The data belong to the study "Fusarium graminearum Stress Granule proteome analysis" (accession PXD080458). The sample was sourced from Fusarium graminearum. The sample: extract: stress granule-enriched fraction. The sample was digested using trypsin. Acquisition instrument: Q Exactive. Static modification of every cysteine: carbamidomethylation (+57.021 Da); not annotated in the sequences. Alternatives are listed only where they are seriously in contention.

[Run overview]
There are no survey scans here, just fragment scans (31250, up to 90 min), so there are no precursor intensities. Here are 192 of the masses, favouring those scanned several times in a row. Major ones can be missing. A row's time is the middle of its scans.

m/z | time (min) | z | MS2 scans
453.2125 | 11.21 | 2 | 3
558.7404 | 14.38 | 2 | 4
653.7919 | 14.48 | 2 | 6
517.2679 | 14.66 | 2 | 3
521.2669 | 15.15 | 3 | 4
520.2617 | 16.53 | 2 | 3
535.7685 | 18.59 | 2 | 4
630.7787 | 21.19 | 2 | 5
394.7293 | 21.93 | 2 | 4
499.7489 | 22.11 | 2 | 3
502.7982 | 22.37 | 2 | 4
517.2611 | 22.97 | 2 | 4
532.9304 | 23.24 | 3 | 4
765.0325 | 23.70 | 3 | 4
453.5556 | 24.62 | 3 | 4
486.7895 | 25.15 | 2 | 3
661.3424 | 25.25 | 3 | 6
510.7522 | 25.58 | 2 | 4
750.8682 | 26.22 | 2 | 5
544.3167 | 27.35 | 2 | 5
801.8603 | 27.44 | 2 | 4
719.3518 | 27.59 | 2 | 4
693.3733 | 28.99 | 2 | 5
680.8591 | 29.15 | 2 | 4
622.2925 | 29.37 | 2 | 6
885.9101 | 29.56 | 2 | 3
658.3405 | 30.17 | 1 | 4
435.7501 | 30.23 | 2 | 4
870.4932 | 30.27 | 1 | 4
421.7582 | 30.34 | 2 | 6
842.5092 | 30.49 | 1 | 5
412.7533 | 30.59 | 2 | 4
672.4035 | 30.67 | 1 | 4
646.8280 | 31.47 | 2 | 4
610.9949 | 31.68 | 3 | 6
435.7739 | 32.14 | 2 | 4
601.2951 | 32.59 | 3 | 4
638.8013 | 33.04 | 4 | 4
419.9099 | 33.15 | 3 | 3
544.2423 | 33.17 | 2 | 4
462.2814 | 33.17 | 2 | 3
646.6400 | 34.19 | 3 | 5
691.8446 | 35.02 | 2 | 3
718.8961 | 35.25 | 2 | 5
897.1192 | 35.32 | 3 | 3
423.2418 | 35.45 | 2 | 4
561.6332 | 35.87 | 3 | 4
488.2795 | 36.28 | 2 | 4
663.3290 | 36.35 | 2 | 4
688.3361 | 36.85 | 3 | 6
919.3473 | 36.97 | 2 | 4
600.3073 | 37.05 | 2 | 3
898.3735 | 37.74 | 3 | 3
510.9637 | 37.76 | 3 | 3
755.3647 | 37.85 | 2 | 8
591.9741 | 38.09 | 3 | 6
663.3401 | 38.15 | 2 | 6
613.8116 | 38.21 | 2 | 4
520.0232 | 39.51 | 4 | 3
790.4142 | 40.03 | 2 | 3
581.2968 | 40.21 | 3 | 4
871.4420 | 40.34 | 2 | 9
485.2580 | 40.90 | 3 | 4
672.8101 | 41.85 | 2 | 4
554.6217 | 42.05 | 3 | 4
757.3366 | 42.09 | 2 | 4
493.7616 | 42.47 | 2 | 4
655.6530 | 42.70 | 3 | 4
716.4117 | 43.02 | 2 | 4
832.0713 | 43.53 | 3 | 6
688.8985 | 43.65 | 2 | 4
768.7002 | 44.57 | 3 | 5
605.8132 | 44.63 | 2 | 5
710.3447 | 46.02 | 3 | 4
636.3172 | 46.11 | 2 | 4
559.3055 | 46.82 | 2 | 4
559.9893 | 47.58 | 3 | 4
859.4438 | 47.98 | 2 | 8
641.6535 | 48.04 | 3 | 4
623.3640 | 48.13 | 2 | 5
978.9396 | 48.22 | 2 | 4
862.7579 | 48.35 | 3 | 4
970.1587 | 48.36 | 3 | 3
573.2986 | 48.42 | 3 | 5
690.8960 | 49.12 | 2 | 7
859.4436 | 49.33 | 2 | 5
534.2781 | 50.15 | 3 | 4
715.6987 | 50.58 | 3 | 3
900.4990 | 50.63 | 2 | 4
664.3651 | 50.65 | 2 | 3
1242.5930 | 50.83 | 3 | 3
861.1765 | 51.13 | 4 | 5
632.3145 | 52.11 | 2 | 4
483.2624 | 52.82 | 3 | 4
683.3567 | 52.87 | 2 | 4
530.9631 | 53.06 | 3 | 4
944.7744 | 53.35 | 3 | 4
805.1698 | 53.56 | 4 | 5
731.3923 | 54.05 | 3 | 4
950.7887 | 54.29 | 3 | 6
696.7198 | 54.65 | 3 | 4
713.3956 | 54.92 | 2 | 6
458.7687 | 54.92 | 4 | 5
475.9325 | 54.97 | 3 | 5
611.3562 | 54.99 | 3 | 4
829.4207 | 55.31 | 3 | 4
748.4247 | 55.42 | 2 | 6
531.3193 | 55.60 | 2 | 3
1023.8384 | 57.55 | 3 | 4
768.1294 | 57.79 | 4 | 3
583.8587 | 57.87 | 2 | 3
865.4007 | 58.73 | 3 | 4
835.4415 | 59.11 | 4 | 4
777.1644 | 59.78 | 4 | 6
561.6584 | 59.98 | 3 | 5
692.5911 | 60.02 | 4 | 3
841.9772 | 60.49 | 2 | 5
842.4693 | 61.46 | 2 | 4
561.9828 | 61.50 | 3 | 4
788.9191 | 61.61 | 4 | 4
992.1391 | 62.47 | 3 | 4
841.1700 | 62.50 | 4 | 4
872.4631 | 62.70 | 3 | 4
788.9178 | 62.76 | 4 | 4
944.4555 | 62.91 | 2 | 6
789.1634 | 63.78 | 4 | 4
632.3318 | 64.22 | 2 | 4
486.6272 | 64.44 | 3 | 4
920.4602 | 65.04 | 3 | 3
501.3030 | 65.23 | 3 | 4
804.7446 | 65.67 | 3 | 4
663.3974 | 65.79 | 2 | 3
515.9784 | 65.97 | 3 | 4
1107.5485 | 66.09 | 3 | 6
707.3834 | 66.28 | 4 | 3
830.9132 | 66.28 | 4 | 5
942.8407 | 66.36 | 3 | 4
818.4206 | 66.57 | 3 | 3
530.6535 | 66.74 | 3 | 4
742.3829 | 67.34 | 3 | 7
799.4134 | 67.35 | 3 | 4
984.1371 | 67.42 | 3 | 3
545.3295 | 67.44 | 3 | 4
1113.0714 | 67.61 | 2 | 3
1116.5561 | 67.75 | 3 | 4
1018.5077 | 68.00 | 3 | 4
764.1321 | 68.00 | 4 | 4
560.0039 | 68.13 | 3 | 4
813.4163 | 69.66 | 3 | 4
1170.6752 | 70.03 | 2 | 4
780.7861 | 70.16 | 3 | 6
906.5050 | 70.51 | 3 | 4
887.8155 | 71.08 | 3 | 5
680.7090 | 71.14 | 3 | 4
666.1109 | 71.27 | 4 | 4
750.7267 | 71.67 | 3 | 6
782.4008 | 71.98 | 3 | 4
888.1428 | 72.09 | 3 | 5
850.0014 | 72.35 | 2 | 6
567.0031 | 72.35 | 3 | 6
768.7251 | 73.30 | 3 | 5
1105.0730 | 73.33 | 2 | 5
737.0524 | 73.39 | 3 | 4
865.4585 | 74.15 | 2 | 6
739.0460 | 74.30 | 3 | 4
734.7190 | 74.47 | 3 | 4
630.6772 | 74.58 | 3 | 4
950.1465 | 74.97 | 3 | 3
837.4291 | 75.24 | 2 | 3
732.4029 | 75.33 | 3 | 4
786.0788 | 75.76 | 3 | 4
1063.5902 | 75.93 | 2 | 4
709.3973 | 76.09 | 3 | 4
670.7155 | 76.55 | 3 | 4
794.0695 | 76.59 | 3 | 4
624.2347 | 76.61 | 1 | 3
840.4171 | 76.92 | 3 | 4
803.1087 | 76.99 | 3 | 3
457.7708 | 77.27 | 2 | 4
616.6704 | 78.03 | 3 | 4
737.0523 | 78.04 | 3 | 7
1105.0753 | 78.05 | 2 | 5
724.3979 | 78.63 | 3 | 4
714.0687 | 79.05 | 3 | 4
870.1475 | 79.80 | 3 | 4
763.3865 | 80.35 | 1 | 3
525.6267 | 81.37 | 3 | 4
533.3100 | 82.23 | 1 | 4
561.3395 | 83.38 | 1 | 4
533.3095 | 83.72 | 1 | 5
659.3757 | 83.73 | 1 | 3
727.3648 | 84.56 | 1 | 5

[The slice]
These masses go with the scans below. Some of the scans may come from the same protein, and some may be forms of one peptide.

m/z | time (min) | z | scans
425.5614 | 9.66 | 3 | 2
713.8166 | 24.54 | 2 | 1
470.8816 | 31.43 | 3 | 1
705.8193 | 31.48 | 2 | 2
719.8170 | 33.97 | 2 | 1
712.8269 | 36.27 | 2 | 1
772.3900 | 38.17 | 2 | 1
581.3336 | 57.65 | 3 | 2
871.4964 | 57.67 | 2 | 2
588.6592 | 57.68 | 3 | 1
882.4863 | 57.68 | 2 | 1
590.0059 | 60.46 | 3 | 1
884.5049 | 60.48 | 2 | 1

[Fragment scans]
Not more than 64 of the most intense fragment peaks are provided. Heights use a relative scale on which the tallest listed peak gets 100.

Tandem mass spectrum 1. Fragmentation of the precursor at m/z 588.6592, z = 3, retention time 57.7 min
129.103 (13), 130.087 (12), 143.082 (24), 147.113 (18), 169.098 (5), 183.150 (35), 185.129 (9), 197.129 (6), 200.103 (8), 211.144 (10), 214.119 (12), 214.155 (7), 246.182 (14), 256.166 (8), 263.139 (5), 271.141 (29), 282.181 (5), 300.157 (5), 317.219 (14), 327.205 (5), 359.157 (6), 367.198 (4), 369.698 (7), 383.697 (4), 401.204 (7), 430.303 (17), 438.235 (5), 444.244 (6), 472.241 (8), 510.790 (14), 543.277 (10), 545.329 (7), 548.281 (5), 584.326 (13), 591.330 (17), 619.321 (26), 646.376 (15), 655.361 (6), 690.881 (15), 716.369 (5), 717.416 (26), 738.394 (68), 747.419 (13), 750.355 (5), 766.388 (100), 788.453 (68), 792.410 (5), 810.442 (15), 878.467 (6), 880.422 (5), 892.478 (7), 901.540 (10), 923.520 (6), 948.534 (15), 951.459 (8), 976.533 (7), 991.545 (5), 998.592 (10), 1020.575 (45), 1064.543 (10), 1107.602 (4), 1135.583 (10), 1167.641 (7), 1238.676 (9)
Annotated peaks: none made
Peptide: no confident match

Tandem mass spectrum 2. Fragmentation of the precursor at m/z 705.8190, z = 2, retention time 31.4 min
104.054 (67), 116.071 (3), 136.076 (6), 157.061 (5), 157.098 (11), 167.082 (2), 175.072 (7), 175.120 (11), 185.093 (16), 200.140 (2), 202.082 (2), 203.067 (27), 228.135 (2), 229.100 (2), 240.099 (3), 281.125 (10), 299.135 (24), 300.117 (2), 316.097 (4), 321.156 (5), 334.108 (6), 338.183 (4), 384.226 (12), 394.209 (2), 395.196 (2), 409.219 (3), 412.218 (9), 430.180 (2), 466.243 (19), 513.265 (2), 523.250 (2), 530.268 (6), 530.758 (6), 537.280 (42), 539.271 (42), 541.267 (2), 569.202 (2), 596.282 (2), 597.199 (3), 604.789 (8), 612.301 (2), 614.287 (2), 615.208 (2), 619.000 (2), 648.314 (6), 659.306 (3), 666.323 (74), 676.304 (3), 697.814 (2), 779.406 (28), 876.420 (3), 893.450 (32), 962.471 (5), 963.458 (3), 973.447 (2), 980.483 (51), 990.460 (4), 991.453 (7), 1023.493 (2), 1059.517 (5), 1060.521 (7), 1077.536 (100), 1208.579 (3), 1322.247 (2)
Annotated peaks:
y1+ 175.120
y2+ 338.183
y3+ 409.219
y4+ 466.243
y5+ 537.280
y6+ 666.323
y7+ 779.406
y8+ 893.450
y9+ 980.483
y10+ 1077.536
y10++ 539.271
y11+ 1208.579
y11++ 604.789
b2+ 203.067
b3+ 334.108
y2-NH3+ 321.156
y6-H2O+ 648.314
y8-NH3+ 876.420
y9-H2O+ 962.471
y9-NH3+ 963.458
y10-H2O+ 1059.517
y10-H2O++ 530.268
y10-NH3++ 530.758
y11-NH3++ 596.282
b3-H2O+ 316.097
b6-NH3+ 615.208
a2+ 175.072
internal PS-CO 157.098
internal PS-H2O 167.082
internal PS 185.093
internal NI-CO 200.140
internal SN 202.082
internal NI 228.135
internal MP 229.100
internal PSN-H2O 281.125
internal PSN 299.135
internal PSNI 412.218
internal MPSN 430.180
internal PSNIE 541.267
internal PSNIEA 612.301
immonium M 104.054
immonium Y 136.076
Peptide: SDMPSNIEAGAYR - 99%

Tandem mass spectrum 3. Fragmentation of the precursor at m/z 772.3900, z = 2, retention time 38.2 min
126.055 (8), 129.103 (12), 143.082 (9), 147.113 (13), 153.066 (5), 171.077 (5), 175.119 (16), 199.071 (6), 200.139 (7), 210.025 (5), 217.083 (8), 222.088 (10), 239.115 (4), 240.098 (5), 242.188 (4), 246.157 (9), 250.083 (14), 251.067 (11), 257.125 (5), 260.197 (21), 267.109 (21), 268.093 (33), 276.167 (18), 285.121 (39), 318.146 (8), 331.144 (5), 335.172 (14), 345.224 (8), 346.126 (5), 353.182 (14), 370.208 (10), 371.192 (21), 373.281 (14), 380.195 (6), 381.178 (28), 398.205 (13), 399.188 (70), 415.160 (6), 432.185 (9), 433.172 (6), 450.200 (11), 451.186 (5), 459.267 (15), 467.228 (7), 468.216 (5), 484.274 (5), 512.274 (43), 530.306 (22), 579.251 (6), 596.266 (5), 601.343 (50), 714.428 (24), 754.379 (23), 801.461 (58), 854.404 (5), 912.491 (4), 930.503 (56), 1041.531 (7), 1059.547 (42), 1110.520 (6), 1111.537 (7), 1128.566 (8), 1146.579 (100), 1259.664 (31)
Annotated peaks:
y1+ 175.119
y2+ 246.157
y3+ 345.224
y4+ 459.267
y5+ 530.306
y6+ 601.343
y7+ 714.428
y8+ 801.461
y9+ 930.503
y10+ 1059.547
y11+ 1146.579
y12+ 1259.664
b1+ 171.077
b2+ 285.121
b3+ 398.205
y9-H2O+ 912.491
y10-H2O+ 1041.531
y11-H2O+ 1128.566
b2-H2O+ 267.109
b2-NH3+ 268.093
b3-H2O+ 380.195
b3-NH3+ 381.178
b4-H2O+ 467.228
b5-H2O+ 596.266
a1+ 143.082
a2+ 257.125
a3+ 370.208
internal SE-H2O 199.071
internal SE 217.083
internal SEE 346.126
Peptide: [Acetyl]-QNLSEESLAANVAR - 65%

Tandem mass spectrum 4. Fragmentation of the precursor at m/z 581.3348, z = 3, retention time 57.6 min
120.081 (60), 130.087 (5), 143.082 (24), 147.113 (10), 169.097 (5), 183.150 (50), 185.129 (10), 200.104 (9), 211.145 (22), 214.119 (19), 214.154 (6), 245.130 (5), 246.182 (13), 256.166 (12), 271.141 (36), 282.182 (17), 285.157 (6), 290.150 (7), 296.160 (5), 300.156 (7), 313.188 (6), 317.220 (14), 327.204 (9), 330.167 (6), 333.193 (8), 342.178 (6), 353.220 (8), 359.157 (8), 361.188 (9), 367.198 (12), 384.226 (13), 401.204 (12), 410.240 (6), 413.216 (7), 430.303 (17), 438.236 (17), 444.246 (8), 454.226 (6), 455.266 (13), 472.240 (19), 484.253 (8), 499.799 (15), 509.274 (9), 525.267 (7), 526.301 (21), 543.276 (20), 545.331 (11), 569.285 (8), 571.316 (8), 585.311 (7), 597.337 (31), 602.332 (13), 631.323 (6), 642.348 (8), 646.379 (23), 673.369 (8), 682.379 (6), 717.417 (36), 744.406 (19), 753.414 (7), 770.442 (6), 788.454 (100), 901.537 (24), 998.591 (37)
Annotated peaks:
y1+ 147.113
y2+ 246.182
y3+ 317.220
y4+ 430.303
y5+ 545.331
y6+ 646.379
y7+ 717.417
y8+ 788.454
y9+ 901.537
y10+ 998.591
y10++ 499.799
b2+ 143.082
b3+ 271.141
b4+ 384.226
b5+ 455.266
b6+ 526.301
b7+ 597.337
b8+ 744.406
y1-NH3+ 130.087
y8-H2O+ 770.442
b4-NH3+ 367.198
b5-NH3+ 438.236
b6-NH3+ 509.274
internal PI-CO 183.150
internal IA 185.129
internal AQ 200.104
internal PI 211.145
internal AAA 214.119
internal FP 245.130
internal IAA 256.166
internal PIA 282.182
internal AAF 290.150
internal DLA 300.156
internal AQI 313.188
internal IAAA 327.204
internal TDL 330.167
internal PIAA 353.220
internal AATD 359.157
internal AAAF 361.188
internal ATDL 401.204
immonium F 120.081
Peptide: AAQIAAAFPIAATDLAVK - 99%

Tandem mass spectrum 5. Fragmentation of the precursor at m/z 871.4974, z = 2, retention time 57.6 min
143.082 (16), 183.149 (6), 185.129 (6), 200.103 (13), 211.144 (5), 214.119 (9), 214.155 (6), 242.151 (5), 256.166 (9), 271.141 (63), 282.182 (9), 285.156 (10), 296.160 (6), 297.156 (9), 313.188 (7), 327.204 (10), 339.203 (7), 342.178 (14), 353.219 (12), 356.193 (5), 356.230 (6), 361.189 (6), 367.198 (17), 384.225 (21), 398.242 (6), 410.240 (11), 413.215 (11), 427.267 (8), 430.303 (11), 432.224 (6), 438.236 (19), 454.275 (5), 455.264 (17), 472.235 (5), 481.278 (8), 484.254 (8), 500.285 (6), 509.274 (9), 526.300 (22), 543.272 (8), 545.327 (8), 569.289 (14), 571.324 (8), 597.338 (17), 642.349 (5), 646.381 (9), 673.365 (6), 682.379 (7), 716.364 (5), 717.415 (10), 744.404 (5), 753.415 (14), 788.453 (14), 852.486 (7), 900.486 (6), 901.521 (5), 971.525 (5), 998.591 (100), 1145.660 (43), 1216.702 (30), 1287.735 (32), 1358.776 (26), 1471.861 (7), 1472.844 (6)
Same neutral mass as scan 4, at another charge and at about the same time. Recurring here: scan 4's b7+, b8+, y4+, y5+, y6+, y7+, y8+ and y10+.
Annotated peaks:
y4+ 430.303
y5+ 545.327
y6+ 646.381
y7+ 717.415
y8+ 788.453
y10+ 998.591
y11+ 1145.660
y12+ 1216.702
y13+ 1287.735
y14+ 1358.776
y15+ 1471.861
b2+ 143.082
b3+ 271.141
b4+ 384.225
b5+ 455.264
b6+ 526.300
b7+ 597.338
b8+ 744.404
b4-NH3+ 367.198
b5-NH3+ 438.236
b6-NH3+ 509.274
a4+ 356.230
a5+ 427.267
internal PI-CO 183.149
internal IA 185.129
internal AQ 200.103
internal PI 211.144
internal AAA 214.119
internal QI-CO 214.155
internal QI 242.151
internal IAA 256.166
internal PIA 282.182
internal AQI 313.188
internal IAAA 327.204
internal PIAA 353.219
internal AAAF 361.189
Peptide: AAQIAAAFPIAATDLAVK - 99%

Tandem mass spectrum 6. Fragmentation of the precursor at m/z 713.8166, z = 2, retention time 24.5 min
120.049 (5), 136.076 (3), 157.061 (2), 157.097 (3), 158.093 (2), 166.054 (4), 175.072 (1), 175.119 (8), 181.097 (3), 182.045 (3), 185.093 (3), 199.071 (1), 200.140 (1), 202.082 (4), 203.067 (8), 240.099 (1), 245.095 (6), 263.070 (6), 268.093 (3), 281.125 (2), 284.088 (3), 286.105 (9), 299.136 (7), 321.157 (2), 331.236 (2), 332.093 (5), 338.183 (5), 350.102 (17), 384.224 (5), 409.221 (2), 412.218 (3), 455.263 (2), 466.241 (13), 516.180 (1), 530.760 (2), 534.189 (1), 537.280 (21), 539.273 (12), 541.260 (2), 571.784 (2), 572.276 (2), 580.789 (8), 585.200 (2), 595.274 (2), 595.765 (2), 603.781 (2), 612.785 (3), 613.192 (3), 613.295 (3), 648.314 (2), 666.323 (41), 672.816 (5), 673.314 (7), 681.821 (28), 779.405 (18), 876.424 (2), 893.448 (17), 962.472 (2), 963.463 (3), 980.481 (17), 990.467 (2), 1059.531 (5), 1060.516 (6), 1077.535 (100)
Compared with scan 2, this peptide measures about 16.00 Da heavier. Shared peaks include that scan's y4+, y5+, y6+, y7+, y8+, y9+, y10+ and y10++. Shifted by that mass, divided by the ion's charge: scan 2's b3+ to 350.102, y11++ to 612.785.
Annotated peaks:
y1+ 175.119
y2+ 338.183
y3+ 409.221
y4+ 466.241
y5+ 537.280
y6+ 666.323
y7+ 779.405
y8+ 893.448
y9+ 980.481
y10+ 1077.535
y10++ 539.273
y11++ 612.785
b2+ 203.067
b3+ 350.102
b5+ 534.189
y1-NH3+ 158.093
y2-NH3+ 321.157
y6-H2O+ 648.314
y8-NH3+ 876.424
y9-H2O+ 962.472
y9-NH3+ 963.463
y10-H2O+ 1059.531
y10-NH3+ 1060.516
y10-NH3++ 530.760
y11-CH4SO++ 580.789
y11-H2O++ 603.781
b3-CH4SO+ 286.105
b3-H2O+ 332.093
b5-H2O+ 516.180
a2+ 175.072
precursor-CH4SO++ 681.821
internal PS-CO 157.097
internal PS 185.093
internal SN 202.082
internal M[Oxidation]P 245.095
internal DM[Oxidation] 263.070
internal PSN-H2O 281.125
internal PSN 299.136
internal PSNI 412.218
internal PSNIE 541.260
immonium Y 136.076
Peptide: SDM[Oxidation]PSNIEAGAYR - 99%

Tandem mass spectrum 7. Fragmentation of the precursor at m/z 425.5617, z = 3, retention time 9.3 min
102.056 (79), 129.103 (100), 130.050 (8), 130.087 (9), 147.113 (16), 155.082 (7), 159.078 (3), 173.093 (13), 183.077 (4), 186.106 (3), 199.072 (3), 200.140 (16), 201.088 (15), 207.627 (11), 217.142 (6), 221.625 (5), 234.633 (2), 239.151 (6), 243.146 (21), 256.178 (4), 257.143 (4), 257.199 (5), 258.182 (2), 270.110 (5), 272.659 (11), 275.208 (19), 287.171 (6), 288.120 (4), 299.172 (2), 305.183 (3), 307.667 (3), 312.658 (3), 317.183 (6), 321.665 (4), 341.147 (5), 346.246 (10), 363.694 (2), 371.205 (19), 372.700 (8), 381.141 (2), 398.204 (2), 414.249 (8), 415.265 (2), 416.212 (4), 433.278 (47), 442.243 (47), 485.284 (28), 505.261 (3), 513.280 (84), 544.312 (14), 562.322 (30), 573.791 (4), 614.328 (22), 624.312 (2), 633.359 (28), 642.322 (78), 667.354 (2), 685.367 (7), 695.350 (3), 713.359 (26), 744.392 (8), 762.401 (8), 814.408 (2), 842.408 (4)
Annotated peaks:
y1+ 147.113
y2+ 275.208
y3+ 346.246
y4+ 433.278
y4++ 217.142
y5+ 562.322
y6+ 633.359
y6++ 317.183
y7+ 762.401
b2+ 256.178
b3+ 371.205
b3++ 186.106
b4+ 442.243
b4++ 221.625
b5+ 513.280
b5++ 257.143
b6+ 642.322
b6++ 321.665
b7+ 713.359
b8+ 842.408
y1-H2O+ 129.103
y1-NH3+ 130.087
y2-H2O+ 257.199
y2-NH3+ 258.182
y4-H2O+ 415.265
y5-H2O+ 544.312
y5-H2O++ 272.659
y7-H2O+ 744.392
y7-H2O++ 372.700
b2-NH3+ 239.151
b6-H2O+ 624.312
b6-H2O++ 312.658
b7-H2O+ 695.350
a4+ 414.249
a5+ 485.284
a6+ 614.328
a7+ 685.367
a8+ 814.408
internal SA 159.078
internal AE-CO 173.093
internal AE-H2O 183.077
internal AK 200.140
internal AE 201.088
internal AES-H2O 270.110
internal SAK 287.171
internal AES 288.120
internal ESAK 416.212
immonium E 102.056
Peptide: VRDAAEAESAKK - 99%

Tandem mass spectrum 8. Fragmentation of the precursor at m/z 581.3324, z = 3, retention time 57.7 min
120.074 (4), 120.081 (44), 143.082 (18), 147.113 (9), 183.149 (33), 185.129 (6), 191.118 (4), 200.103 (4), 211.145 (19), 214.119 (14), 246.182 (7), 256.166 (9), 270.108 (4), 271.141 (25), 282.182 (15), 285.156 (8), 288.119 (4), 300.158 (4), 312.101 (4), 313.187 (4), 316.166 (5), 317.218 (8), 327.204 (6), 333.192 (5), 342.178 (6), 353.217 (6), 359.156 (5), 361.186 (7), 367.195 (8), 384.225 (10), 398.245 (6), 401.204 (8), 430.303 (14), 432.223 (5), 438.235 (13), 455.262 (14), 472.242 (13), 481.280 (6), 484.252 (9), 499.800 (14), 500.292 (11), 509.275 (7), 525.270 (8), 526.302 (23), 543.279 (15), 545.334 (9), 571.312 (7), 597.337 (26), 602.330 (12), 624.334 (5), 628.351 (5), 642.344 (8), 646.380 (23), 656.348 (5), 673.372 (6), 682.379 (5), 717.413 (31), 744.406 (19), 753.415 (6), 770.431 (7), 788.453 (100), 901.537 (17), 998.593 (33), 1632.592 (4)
The same neutral mass as scan 5, in a different charge state and at about the same time. Shared peaks include scan 5's b7+, b8+, y4+, y5+, y6+, y7+, y8+ and y10+.
Annotated peaks:
y1+ 147.113
y2+ 246.182
y3+ 317.218
y4+ 430.303
y5+ 545.334
y6+ 646.380
y7+ 717.413
y8+ 788.453
y9+ 901.537
y10+ 998.593
y10++ 499.800
b2+ 143.082
b3+ 271.141
b4+ 384.225
b5+ 455.262
b6+ 526.302
b7+ 597.337
b8+ 744.406
b4-NH3+ 367.195
b5-NH3+ 438.235
b6-NH3+ 509.275
internal PI-CO 183.149
internal IA 185.129
internal AQ 200.103
internal PI 211.145
internal AAA 214.119
internal IAA 256.166
internal ATD-H2O 270.108
internal PIA 282.182
internal ATD 288.119
internal DLA 300.158
internal AQI 313.187
internal AFP 316.166
internal IAAA 327.204
internal PIAA 353.217
internal AATD 359.156
internal AAAF 361.186
internal ATDL 401.204
immonium F 120.081
Peptide: AAQIAAAFPIAATDLAVK - 99%

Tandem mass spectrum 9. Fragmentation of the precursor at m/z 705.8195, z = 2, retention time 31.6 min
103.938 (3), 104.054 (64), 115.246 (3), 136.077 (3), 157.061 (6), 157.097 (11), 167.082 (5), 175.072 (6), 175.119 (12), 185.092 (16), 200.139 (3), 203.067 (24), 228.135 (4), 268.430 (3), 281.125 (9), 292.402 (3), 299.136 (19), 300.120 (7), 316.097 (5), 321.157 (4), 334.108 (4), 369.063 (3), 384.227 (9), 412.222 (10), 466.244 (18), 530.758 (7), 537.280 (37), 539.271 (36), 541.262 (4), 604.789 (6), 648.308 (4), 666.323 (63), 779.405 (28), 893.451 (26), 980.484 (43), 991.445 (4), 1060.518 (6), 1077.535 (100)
Same precursor as scan 2 and at about the same time. Shared peaks include that scan's y5+, y6+, y7+, y8+, y9+, y10+, y10++ and y11++.
Annotated peaks:
y1+ 175.119
y4+ 466.244
y5+ 537.280
y6+ 666.323
y7+ 779.405
y8+ 893.451
y9+ 980.484
y10+ 1077.535
y10++ 539.271
y11++ 604.789
b2+ 203.067
b3+ 334.108
y2-NH3+ 321.157
y6-H2O+ 648.308
y10-NH3+ 1060.518
y10-NH3++ 530.758
b3-H2O+ 316.097
a2+ 175.072
internal PS-CO 157.097
internal PS-H2O 167.082
internal PS 185.092
internal NI-CO 200.139
internal NI 228.135
internal PSN-H2O 281.125
internal PSN 299.136
internal PSNI 412.222
internal PSNIE 541.262
immonium M 104.054
immonium Y 136.077
Peptide: SDMPSNIEAGAYR - 99%

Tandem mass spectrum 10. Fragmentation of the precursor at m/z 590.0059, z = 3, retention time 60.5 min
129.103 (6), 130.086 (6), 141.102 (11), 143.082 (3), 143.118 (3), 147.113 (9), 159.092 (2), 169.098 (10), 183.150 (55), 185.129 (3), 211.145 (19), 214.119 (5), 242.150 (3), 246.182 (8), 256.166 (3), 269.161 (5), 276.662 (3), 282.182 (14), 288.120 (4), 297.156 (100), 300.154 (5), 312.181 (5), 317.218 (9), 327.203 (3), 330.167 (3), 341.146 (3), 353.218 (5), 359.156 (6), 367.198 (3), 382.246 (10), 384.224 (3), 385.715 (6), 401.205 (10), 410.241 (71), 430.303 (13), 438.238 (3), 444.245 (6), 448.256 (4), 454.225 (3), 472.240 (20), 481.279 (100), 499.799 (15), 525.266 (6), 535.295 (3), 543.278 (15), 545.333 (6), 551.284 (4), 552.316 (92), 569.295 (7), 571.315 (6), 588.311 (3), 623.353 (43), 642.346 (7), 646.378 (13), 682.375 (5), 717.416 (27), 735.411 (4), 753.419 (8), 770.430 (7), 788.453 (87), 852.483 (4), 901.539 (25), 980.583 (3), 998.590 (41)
Against scan 4, this peptide measures about 26.01 Da heavier. Recurring here: scan 4's y4+, y5+, y6+, y7+, y8+, y9+, y10+ and y10++. Moved by the same mass: that scan's b2+ to 169.098, b3+ to 297.156, b4+ to 410.241, b5+ to 481.279, b6+ to 552.316.
Annotated peaks:
y1+ 147.113
y2+ 246.182
y3+ 317.218
y4+ 430.303
y5+ 545.333
y6+ 646.378
y7+ 717.416
y8+ 788.453
y9+ 901.539
y10+ 998.590
y10++ 499.799
b2+ 169.098
b3+ 297.156
b4+ 410.241
b5+ 481.279
b6+ 552.316
b7+ 623.353
y1-H2O+ 129.103
y1-NH3+ 130.086
y10-H2O+ 980.583
a2+ 141.102
a3+ 269.161
a4+ 382.246
internal AA 143.082
internal PI-CO 183.150
internal IA 185.129
internal PI 211.145
internal AAA 214.119
internal QI 242.150
internal IAA 256.166
internal PIA 282.182
internal ATD 288.120
internal DLA 300.154
internal IAAA 327.203
internal TDL 330.167
internal PIAA 353.218
internal AATD 359.156
internal AQIA 384.224
internal ATDL 401.205
internal PIAATD 569.295
Peptide: [Delta:H(2)C(2)]-AAQIAAAFPIAATDLAVK - 90%

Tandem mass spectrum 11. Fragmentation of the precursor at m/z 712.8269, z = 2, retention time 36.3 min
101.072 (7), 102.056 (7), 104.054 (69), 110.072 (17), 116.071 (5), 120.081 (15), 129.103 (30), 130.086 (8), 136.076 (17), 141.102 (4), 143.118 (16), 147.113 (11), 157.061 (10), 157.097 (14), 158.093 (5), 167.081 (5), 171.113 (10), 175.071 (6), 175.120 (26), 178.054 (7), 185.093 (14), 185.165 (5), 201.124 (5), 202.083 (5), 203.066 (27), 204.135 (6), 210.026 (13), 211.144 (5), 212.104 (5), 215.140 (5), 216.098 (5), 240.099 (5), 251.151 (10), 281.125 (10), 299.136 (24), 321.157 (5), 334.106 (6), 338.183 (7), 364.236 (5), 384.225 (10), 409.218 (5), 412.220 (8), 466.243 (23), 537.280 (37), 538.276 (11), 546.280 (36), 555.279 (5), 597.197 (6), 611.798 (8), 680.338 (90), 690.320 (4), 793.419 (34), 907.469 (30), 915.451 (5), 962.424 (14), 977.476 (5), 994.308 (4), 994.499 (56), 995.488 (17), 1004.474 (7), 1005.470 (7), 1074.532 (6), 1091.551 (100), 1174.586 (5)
Relative to scan 9, the neutral mass is about 14.01 Da heavier. The peaks in common include scan 9's b2+, b3+, y1+, y4+ and y5+. Shifted by that mass: that scan's y6+ to 680.338, y7+ to 793.419, y8+ to 907.469, y9+ to 994.499, y10+ to 1091.551.
Annotated peaks:
y1+ 175.120
y2+ 338.183
y3+ 409.218
y4+ 466.243
y5+ 537.280
y6+ 680.338
y7+ 793.419
y8+ 907.469
y9+ 994.499
y10+ 1091.551
y10++ 546.280
y11++ 611.798
b2+ 203.066
b3+ 334.106
y1-NH3+ 158.093
y2-NH3+ 321.157
y9-NH3+ 977.476
y10-NH3+ 1074.532
a2+ 175.071
internal PS-CO 157.097
internal PS-H2O 167.081
internal PS 185.093
internal SN 202.083
internal PSN-H2O 281.125
internal PSN 299.136
internal PSNI 412.220
internal PSNIE[Methyl] 555.279
immonium M 104.054
immonium Y 136.076
Peptide: SDMPSNIE[Methyl]AGAYR - 90%

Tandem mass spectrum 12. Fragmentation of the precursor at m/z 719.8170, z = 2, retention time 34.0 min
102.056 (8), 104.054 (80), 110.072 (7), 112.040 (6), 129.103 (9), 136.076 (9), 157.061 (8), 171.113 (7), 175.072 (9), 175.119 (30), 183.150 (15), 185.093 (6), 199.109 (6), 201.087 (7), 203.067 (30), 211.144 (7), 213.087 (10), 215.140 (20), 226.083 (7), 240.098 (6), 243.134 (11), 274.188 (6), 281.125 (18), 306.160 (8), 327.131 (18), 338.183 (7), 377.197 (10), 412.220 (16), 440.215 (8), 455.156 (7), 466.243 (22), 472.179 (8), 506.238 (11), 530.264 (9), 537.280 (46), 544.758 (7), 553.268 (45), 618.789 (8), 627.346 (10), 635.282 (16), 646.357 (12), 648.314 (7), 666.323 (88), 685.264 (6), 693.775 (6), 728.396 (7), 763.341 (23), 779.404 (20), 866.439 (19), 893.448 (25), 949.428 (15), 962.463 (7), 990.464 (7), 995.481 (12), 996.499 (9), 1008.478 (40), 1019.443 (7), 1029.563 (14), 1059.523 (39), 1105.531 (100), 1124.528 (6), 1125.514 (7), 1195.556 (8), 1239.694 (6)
Compared with scan 9, the neutral mass is about 28.00 Da heavier. Shared peaks include scan 9's b2+, y1+, y4+, y5+, y6+, y7+ and y8+. Moved by the same mass, divided by the ion's charge: that scan's y9+ to 1008.478, y10+ to 1105.531, y10++ to 553.268, y11++ to 618.789.
Annotated peaks:
y1+ 175.119
y2+ 338.183
y4+ 466.243
y5+ 537.280
y6+ 666.323
y7+ 779.404
y8+ 893.448
y9+ 1008.478
y10+ 1105.531
y10++ 553.268
y11++ 618.789
b2+ 203.067
y6-H2O+ 648.314
y9-H2O+ 990.464
y10-NH3++ 544.758
a2+ 175.072
internal PS[Formyl]-CO 185.093
internal EA 201.087
internal PS[Formyl] 213.087
internal IE-CO 215.140
internal IE 243.134
internal PS[Formyl]N 327.131
internal PS[Formyl]NI 440.215
immonium E 102.056
immonium M 104.054
immonium Y 136.076
Peptide: SDMPS[Formyl]NIEAGAYR - 90%

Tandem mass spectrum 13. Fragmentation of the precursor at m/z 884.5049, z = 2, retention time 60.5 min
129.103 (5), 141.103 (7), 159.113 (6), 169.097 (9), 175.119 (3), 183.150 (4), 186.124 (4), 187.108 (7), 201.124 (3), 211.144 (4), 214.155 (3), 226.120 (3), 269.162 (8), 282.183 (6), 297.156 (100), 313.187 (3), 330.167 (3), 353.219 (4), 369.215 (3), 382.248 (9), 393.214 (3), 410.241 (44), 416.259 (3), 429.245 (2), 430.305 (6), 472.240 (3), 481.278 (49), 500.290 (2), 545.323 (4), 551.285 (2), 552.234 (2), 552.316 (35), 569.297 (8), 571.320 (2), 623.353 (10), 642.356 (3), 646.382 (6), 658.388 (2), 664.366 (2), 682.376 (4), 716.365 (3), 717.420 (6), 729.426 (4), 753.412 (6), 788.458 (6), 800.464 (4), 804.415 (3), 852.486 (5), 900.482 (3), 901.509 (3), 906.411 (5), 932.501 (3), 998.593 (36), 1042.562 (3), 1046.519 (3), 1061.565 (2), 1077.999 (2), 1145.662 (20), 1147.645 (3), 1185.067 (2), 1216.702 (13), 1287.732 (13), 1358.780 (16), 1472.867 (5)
Same neutral mass as scan 10, in a different charge state and at about the same time. Shared peaks include that scan's b6+, b7+, y4+, y5+, y6+, y7+, y8+ and y10+.
Annotated peaks:
y4+ 430.305
y5+ 545.323
y6+ 646.382
y7+ 717.420
y8+ 788.458
y10+ 998.593
y11+ 1145.662
y12+ 1216.702
y13+ 1287.732
y14+ 1358.780
y16++ 800.464
b2+ 169.097
b3+ 297.156
b4+ 410.241
b5+ 481.278
b6+ 552.316
b7+ 623.353
y1-H2O+ 129.103
b4-NH3+ 393.214
a2+ 141.103
a3+ 269.162
a4+ 382.248
internal PI-CO 183.150
internal PI 211.144
internal PIA 282.183
internal AQI 313.187
internal TDL 330.167
internal PIAA 353.219
internal PIAATD 569.297
Peptide: [Delta:H(2)C(2)]-AAQIAAAFPIAATDLAVK - 90%

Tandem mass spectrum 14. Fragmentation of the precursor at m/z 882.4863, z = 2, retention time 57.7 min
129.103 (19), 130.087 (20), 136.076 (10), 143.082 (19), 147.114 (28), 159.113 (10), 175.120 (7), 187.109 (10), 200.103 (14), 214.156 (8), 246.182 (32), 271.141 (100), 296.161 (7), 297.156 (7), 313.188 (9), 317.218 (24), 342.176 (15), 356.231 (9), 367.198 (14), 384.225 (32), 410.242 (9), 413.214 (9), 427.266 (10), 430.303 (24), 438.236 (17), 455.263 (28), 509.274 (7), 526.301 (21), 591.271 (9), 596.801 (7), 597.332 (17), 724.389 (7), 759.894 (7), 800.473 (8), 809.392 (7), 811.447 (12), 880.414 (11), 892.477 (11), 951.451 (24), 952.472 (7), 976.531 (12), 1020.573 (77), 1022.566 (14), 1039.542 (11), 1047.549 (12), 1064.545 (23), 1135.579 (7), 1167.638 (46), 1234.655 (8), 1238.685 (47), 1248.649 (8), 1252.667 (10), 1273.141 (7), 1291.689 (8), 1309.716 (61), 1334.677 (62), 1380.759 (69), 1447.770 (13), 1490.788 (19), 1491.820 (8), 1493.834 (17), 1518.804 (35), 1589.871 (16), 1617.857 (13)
Annotated peaks: none made
Peptide: no confident match

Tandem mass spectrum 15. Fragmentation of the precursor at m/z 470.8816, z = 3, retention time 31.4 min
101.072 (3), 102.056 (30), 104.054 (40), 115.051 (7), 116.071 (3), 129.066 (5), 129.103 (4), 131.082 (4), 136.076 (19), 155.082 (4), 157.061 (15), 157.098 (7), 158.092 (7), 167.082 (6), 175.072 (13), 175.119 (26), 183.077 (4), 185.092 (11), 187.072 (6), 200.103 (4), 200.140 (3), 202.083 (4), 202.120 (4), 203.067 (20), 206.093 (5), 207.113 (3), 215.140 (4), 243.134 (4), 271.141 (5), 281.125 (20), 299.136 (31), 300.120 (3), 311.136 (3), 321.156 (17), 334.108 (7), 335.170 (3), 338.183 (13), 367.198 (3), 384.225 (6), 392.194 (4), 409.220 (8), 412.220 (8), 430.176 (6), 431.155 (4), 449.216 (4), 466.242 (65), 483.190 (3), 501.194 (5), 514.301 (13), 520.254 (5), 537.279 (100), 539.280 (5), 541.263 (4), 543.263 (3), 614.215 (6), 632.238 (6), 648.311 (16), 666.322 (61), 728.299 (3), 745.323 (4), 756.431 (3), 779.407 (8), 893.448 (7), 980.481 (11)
Same neutral mass as scan 2, at another charge and at about the same time. Shared peaks include that scan's y2+, y3+, y4+, y5+, y6+, y7+, y8+ and y9+.
Annotated peaks:
y1+ 175.119
y2+ 338.183
y3+ 409.220
y4+ 466.242
y5+ 537.279
y6+ 666.322
y7+ 779.407
y8+ 893.448
y9+ 980.481
b2+ 203.067
b3+ 334.108
b6+ 632.238
b7+ 745.323
y1-NH3+ 158.092
y2-NH3+ 321.156
y3-NH3+ 392.194
y4-NH3+ 449.216
y5-NH3+ 520.254
y6-H2O+ 648.311
b7-NH3+ 728.299
a2+ 175.072
internal AG-CO 101.072
internal AG 129.066
internal PS-CO 157.098
internal PS-H2O 167.082
internal PS 185.092
internal AGA 200.103
internal SN 202.083
internal IE-CO 215.140
internal IE 243.134
internal PSN-H2O 281.125
internal PSN 299.136
internal PSNI 412.220
internal MPSN 430.176
internal PSNIE 541.263
immonium E 102.056
immonium M 104.054
immonium Y 136.076
Peptide: SDMPSNIEAGAYR - 99%

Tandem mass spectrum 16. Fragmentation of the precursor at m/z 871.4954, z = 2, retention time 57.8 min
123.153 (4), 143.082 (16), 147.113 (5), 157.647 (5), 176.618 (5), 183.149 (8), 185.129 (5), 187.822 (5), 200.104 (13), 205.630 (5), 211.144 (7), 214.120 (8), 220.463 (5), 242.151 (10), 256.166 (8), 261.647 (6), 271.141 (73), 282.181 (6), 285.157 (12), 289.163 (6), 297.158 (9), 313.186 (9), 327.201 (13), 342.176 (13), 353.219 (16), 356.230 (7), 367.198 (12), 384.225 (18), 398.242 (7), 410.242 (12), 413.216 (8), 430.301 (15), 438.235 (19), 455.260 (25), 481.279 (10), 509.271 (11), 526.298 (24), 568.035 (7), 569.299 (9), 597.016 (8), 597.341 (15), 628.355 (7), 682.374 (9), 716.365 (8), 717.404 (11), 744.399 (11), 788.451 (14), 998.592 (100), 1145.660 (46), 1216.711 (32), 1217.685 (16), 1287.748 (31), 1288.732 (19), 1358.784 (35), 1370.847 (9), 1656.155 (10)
Same neutral mass as scan 8, in a different charge state and at about the same time. Recurring here: scan 8's b6+, b7+, b8+, y1+, y4+, y7+, y8+ and y10+.
Annotated peaks:
y1+ 147.113
y4+ 430.301
y7+ 717.404
y8+ 788.451
y10+ 998.592
y11+ 1145.660
y12+ 1216.711
y13+ 1287.748
y14+ 1358.784
b2+ 143.082
b3+ 271.141
b4+ 384.225
b5+ 455.260
b6+ 526.298
b7+ 597.341
b8+ 744.399
y6-H2O+ 628.355
b4-NH3+ 367.198
b5-NH3+ 438.235
b6-NH3+ 509.271
a4+ 356.230
internal PI-CO 183.149
internal IA 185.129
internal AQ 200.104
internal PI 211.144
internal AAA 214.120
internal QI 242.151
internal IAA 256.166
internal PIA 282.181
internal AQI 313.186
internal IAAA 327.201
internal PIAA 353.219
Peptide: AAQIAAAFPIAATDLAVK - 99%

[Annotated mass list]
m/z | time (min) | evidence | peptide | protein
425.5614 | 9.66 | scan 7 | VRDAAEAESAKK | 60S ribosomal protein L13 (A0A2H3FQL3)
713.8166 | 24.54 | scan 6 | SDM[Oxidation]PSNIEAGAYR | 60S ribosomal protein L13 (A0A2H3FQL3)
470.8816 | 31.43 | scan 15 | SDMPSNIEAGAYR | 60S ribosomal protein L13 (A0A2H3FQL3)
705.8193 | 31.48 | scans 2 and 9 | SDMPSNIEAGAYR | 60S ribosomal protein L13 (A0A2H3FQL3)
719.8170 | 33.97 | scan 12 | SDMPS[Formyl]NIEAGAYR | 60S ribosomal protein L13 (A0A2H3FQL3)
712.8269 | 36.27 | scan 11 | SDMPSNIE[Methyl]AGAYR | 60S ribosomal protein L13 (A0A2H3FQL3)
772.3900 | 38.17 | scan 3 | [Acetyl]-QNLSEESLAANVAR (uncertain) | 60S ribosomal protein L13 (A0A2H3FQL3), if the peptide is right
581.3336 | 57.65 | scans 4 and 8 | AAQIAAAFPIAATDLAVK | 60S ribosomal protein L13 (A0A2H3FQL3)
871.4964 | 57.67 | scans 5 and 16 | AAQIAAAFPIAATDLAVK | 60S ribosomal protein L13 (A0A2H3FQL3)
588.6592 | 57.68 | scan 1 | no label | -
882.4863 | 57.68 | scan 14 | no label | -
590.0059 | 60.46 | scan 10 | [Delta:H(2)C(2)]-AAQIAAAFPIAATDLAVK | 60S ribosomal protein L13 (A0A2H3FQL3)
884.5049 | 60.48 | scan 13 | [Delta:H(2)C(2)]-AAQIAAAFPIAATDLAVK | 60S ribosomal protein L13 (A0A2H3FQL3)

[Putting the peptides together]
- Scans 2, 4, 5, 6, 7, 8, 9, 10, 11, 12, 13, 15 and 16: 3 peptides of 60S ribosomal protein L13 (FUG_LOCUS832, A0A2H3FQL3, Gibberella zeae). These scans cover residues 148-165, 170-182 and 201-212 of its 212 residues. Scan 3 may belong here too.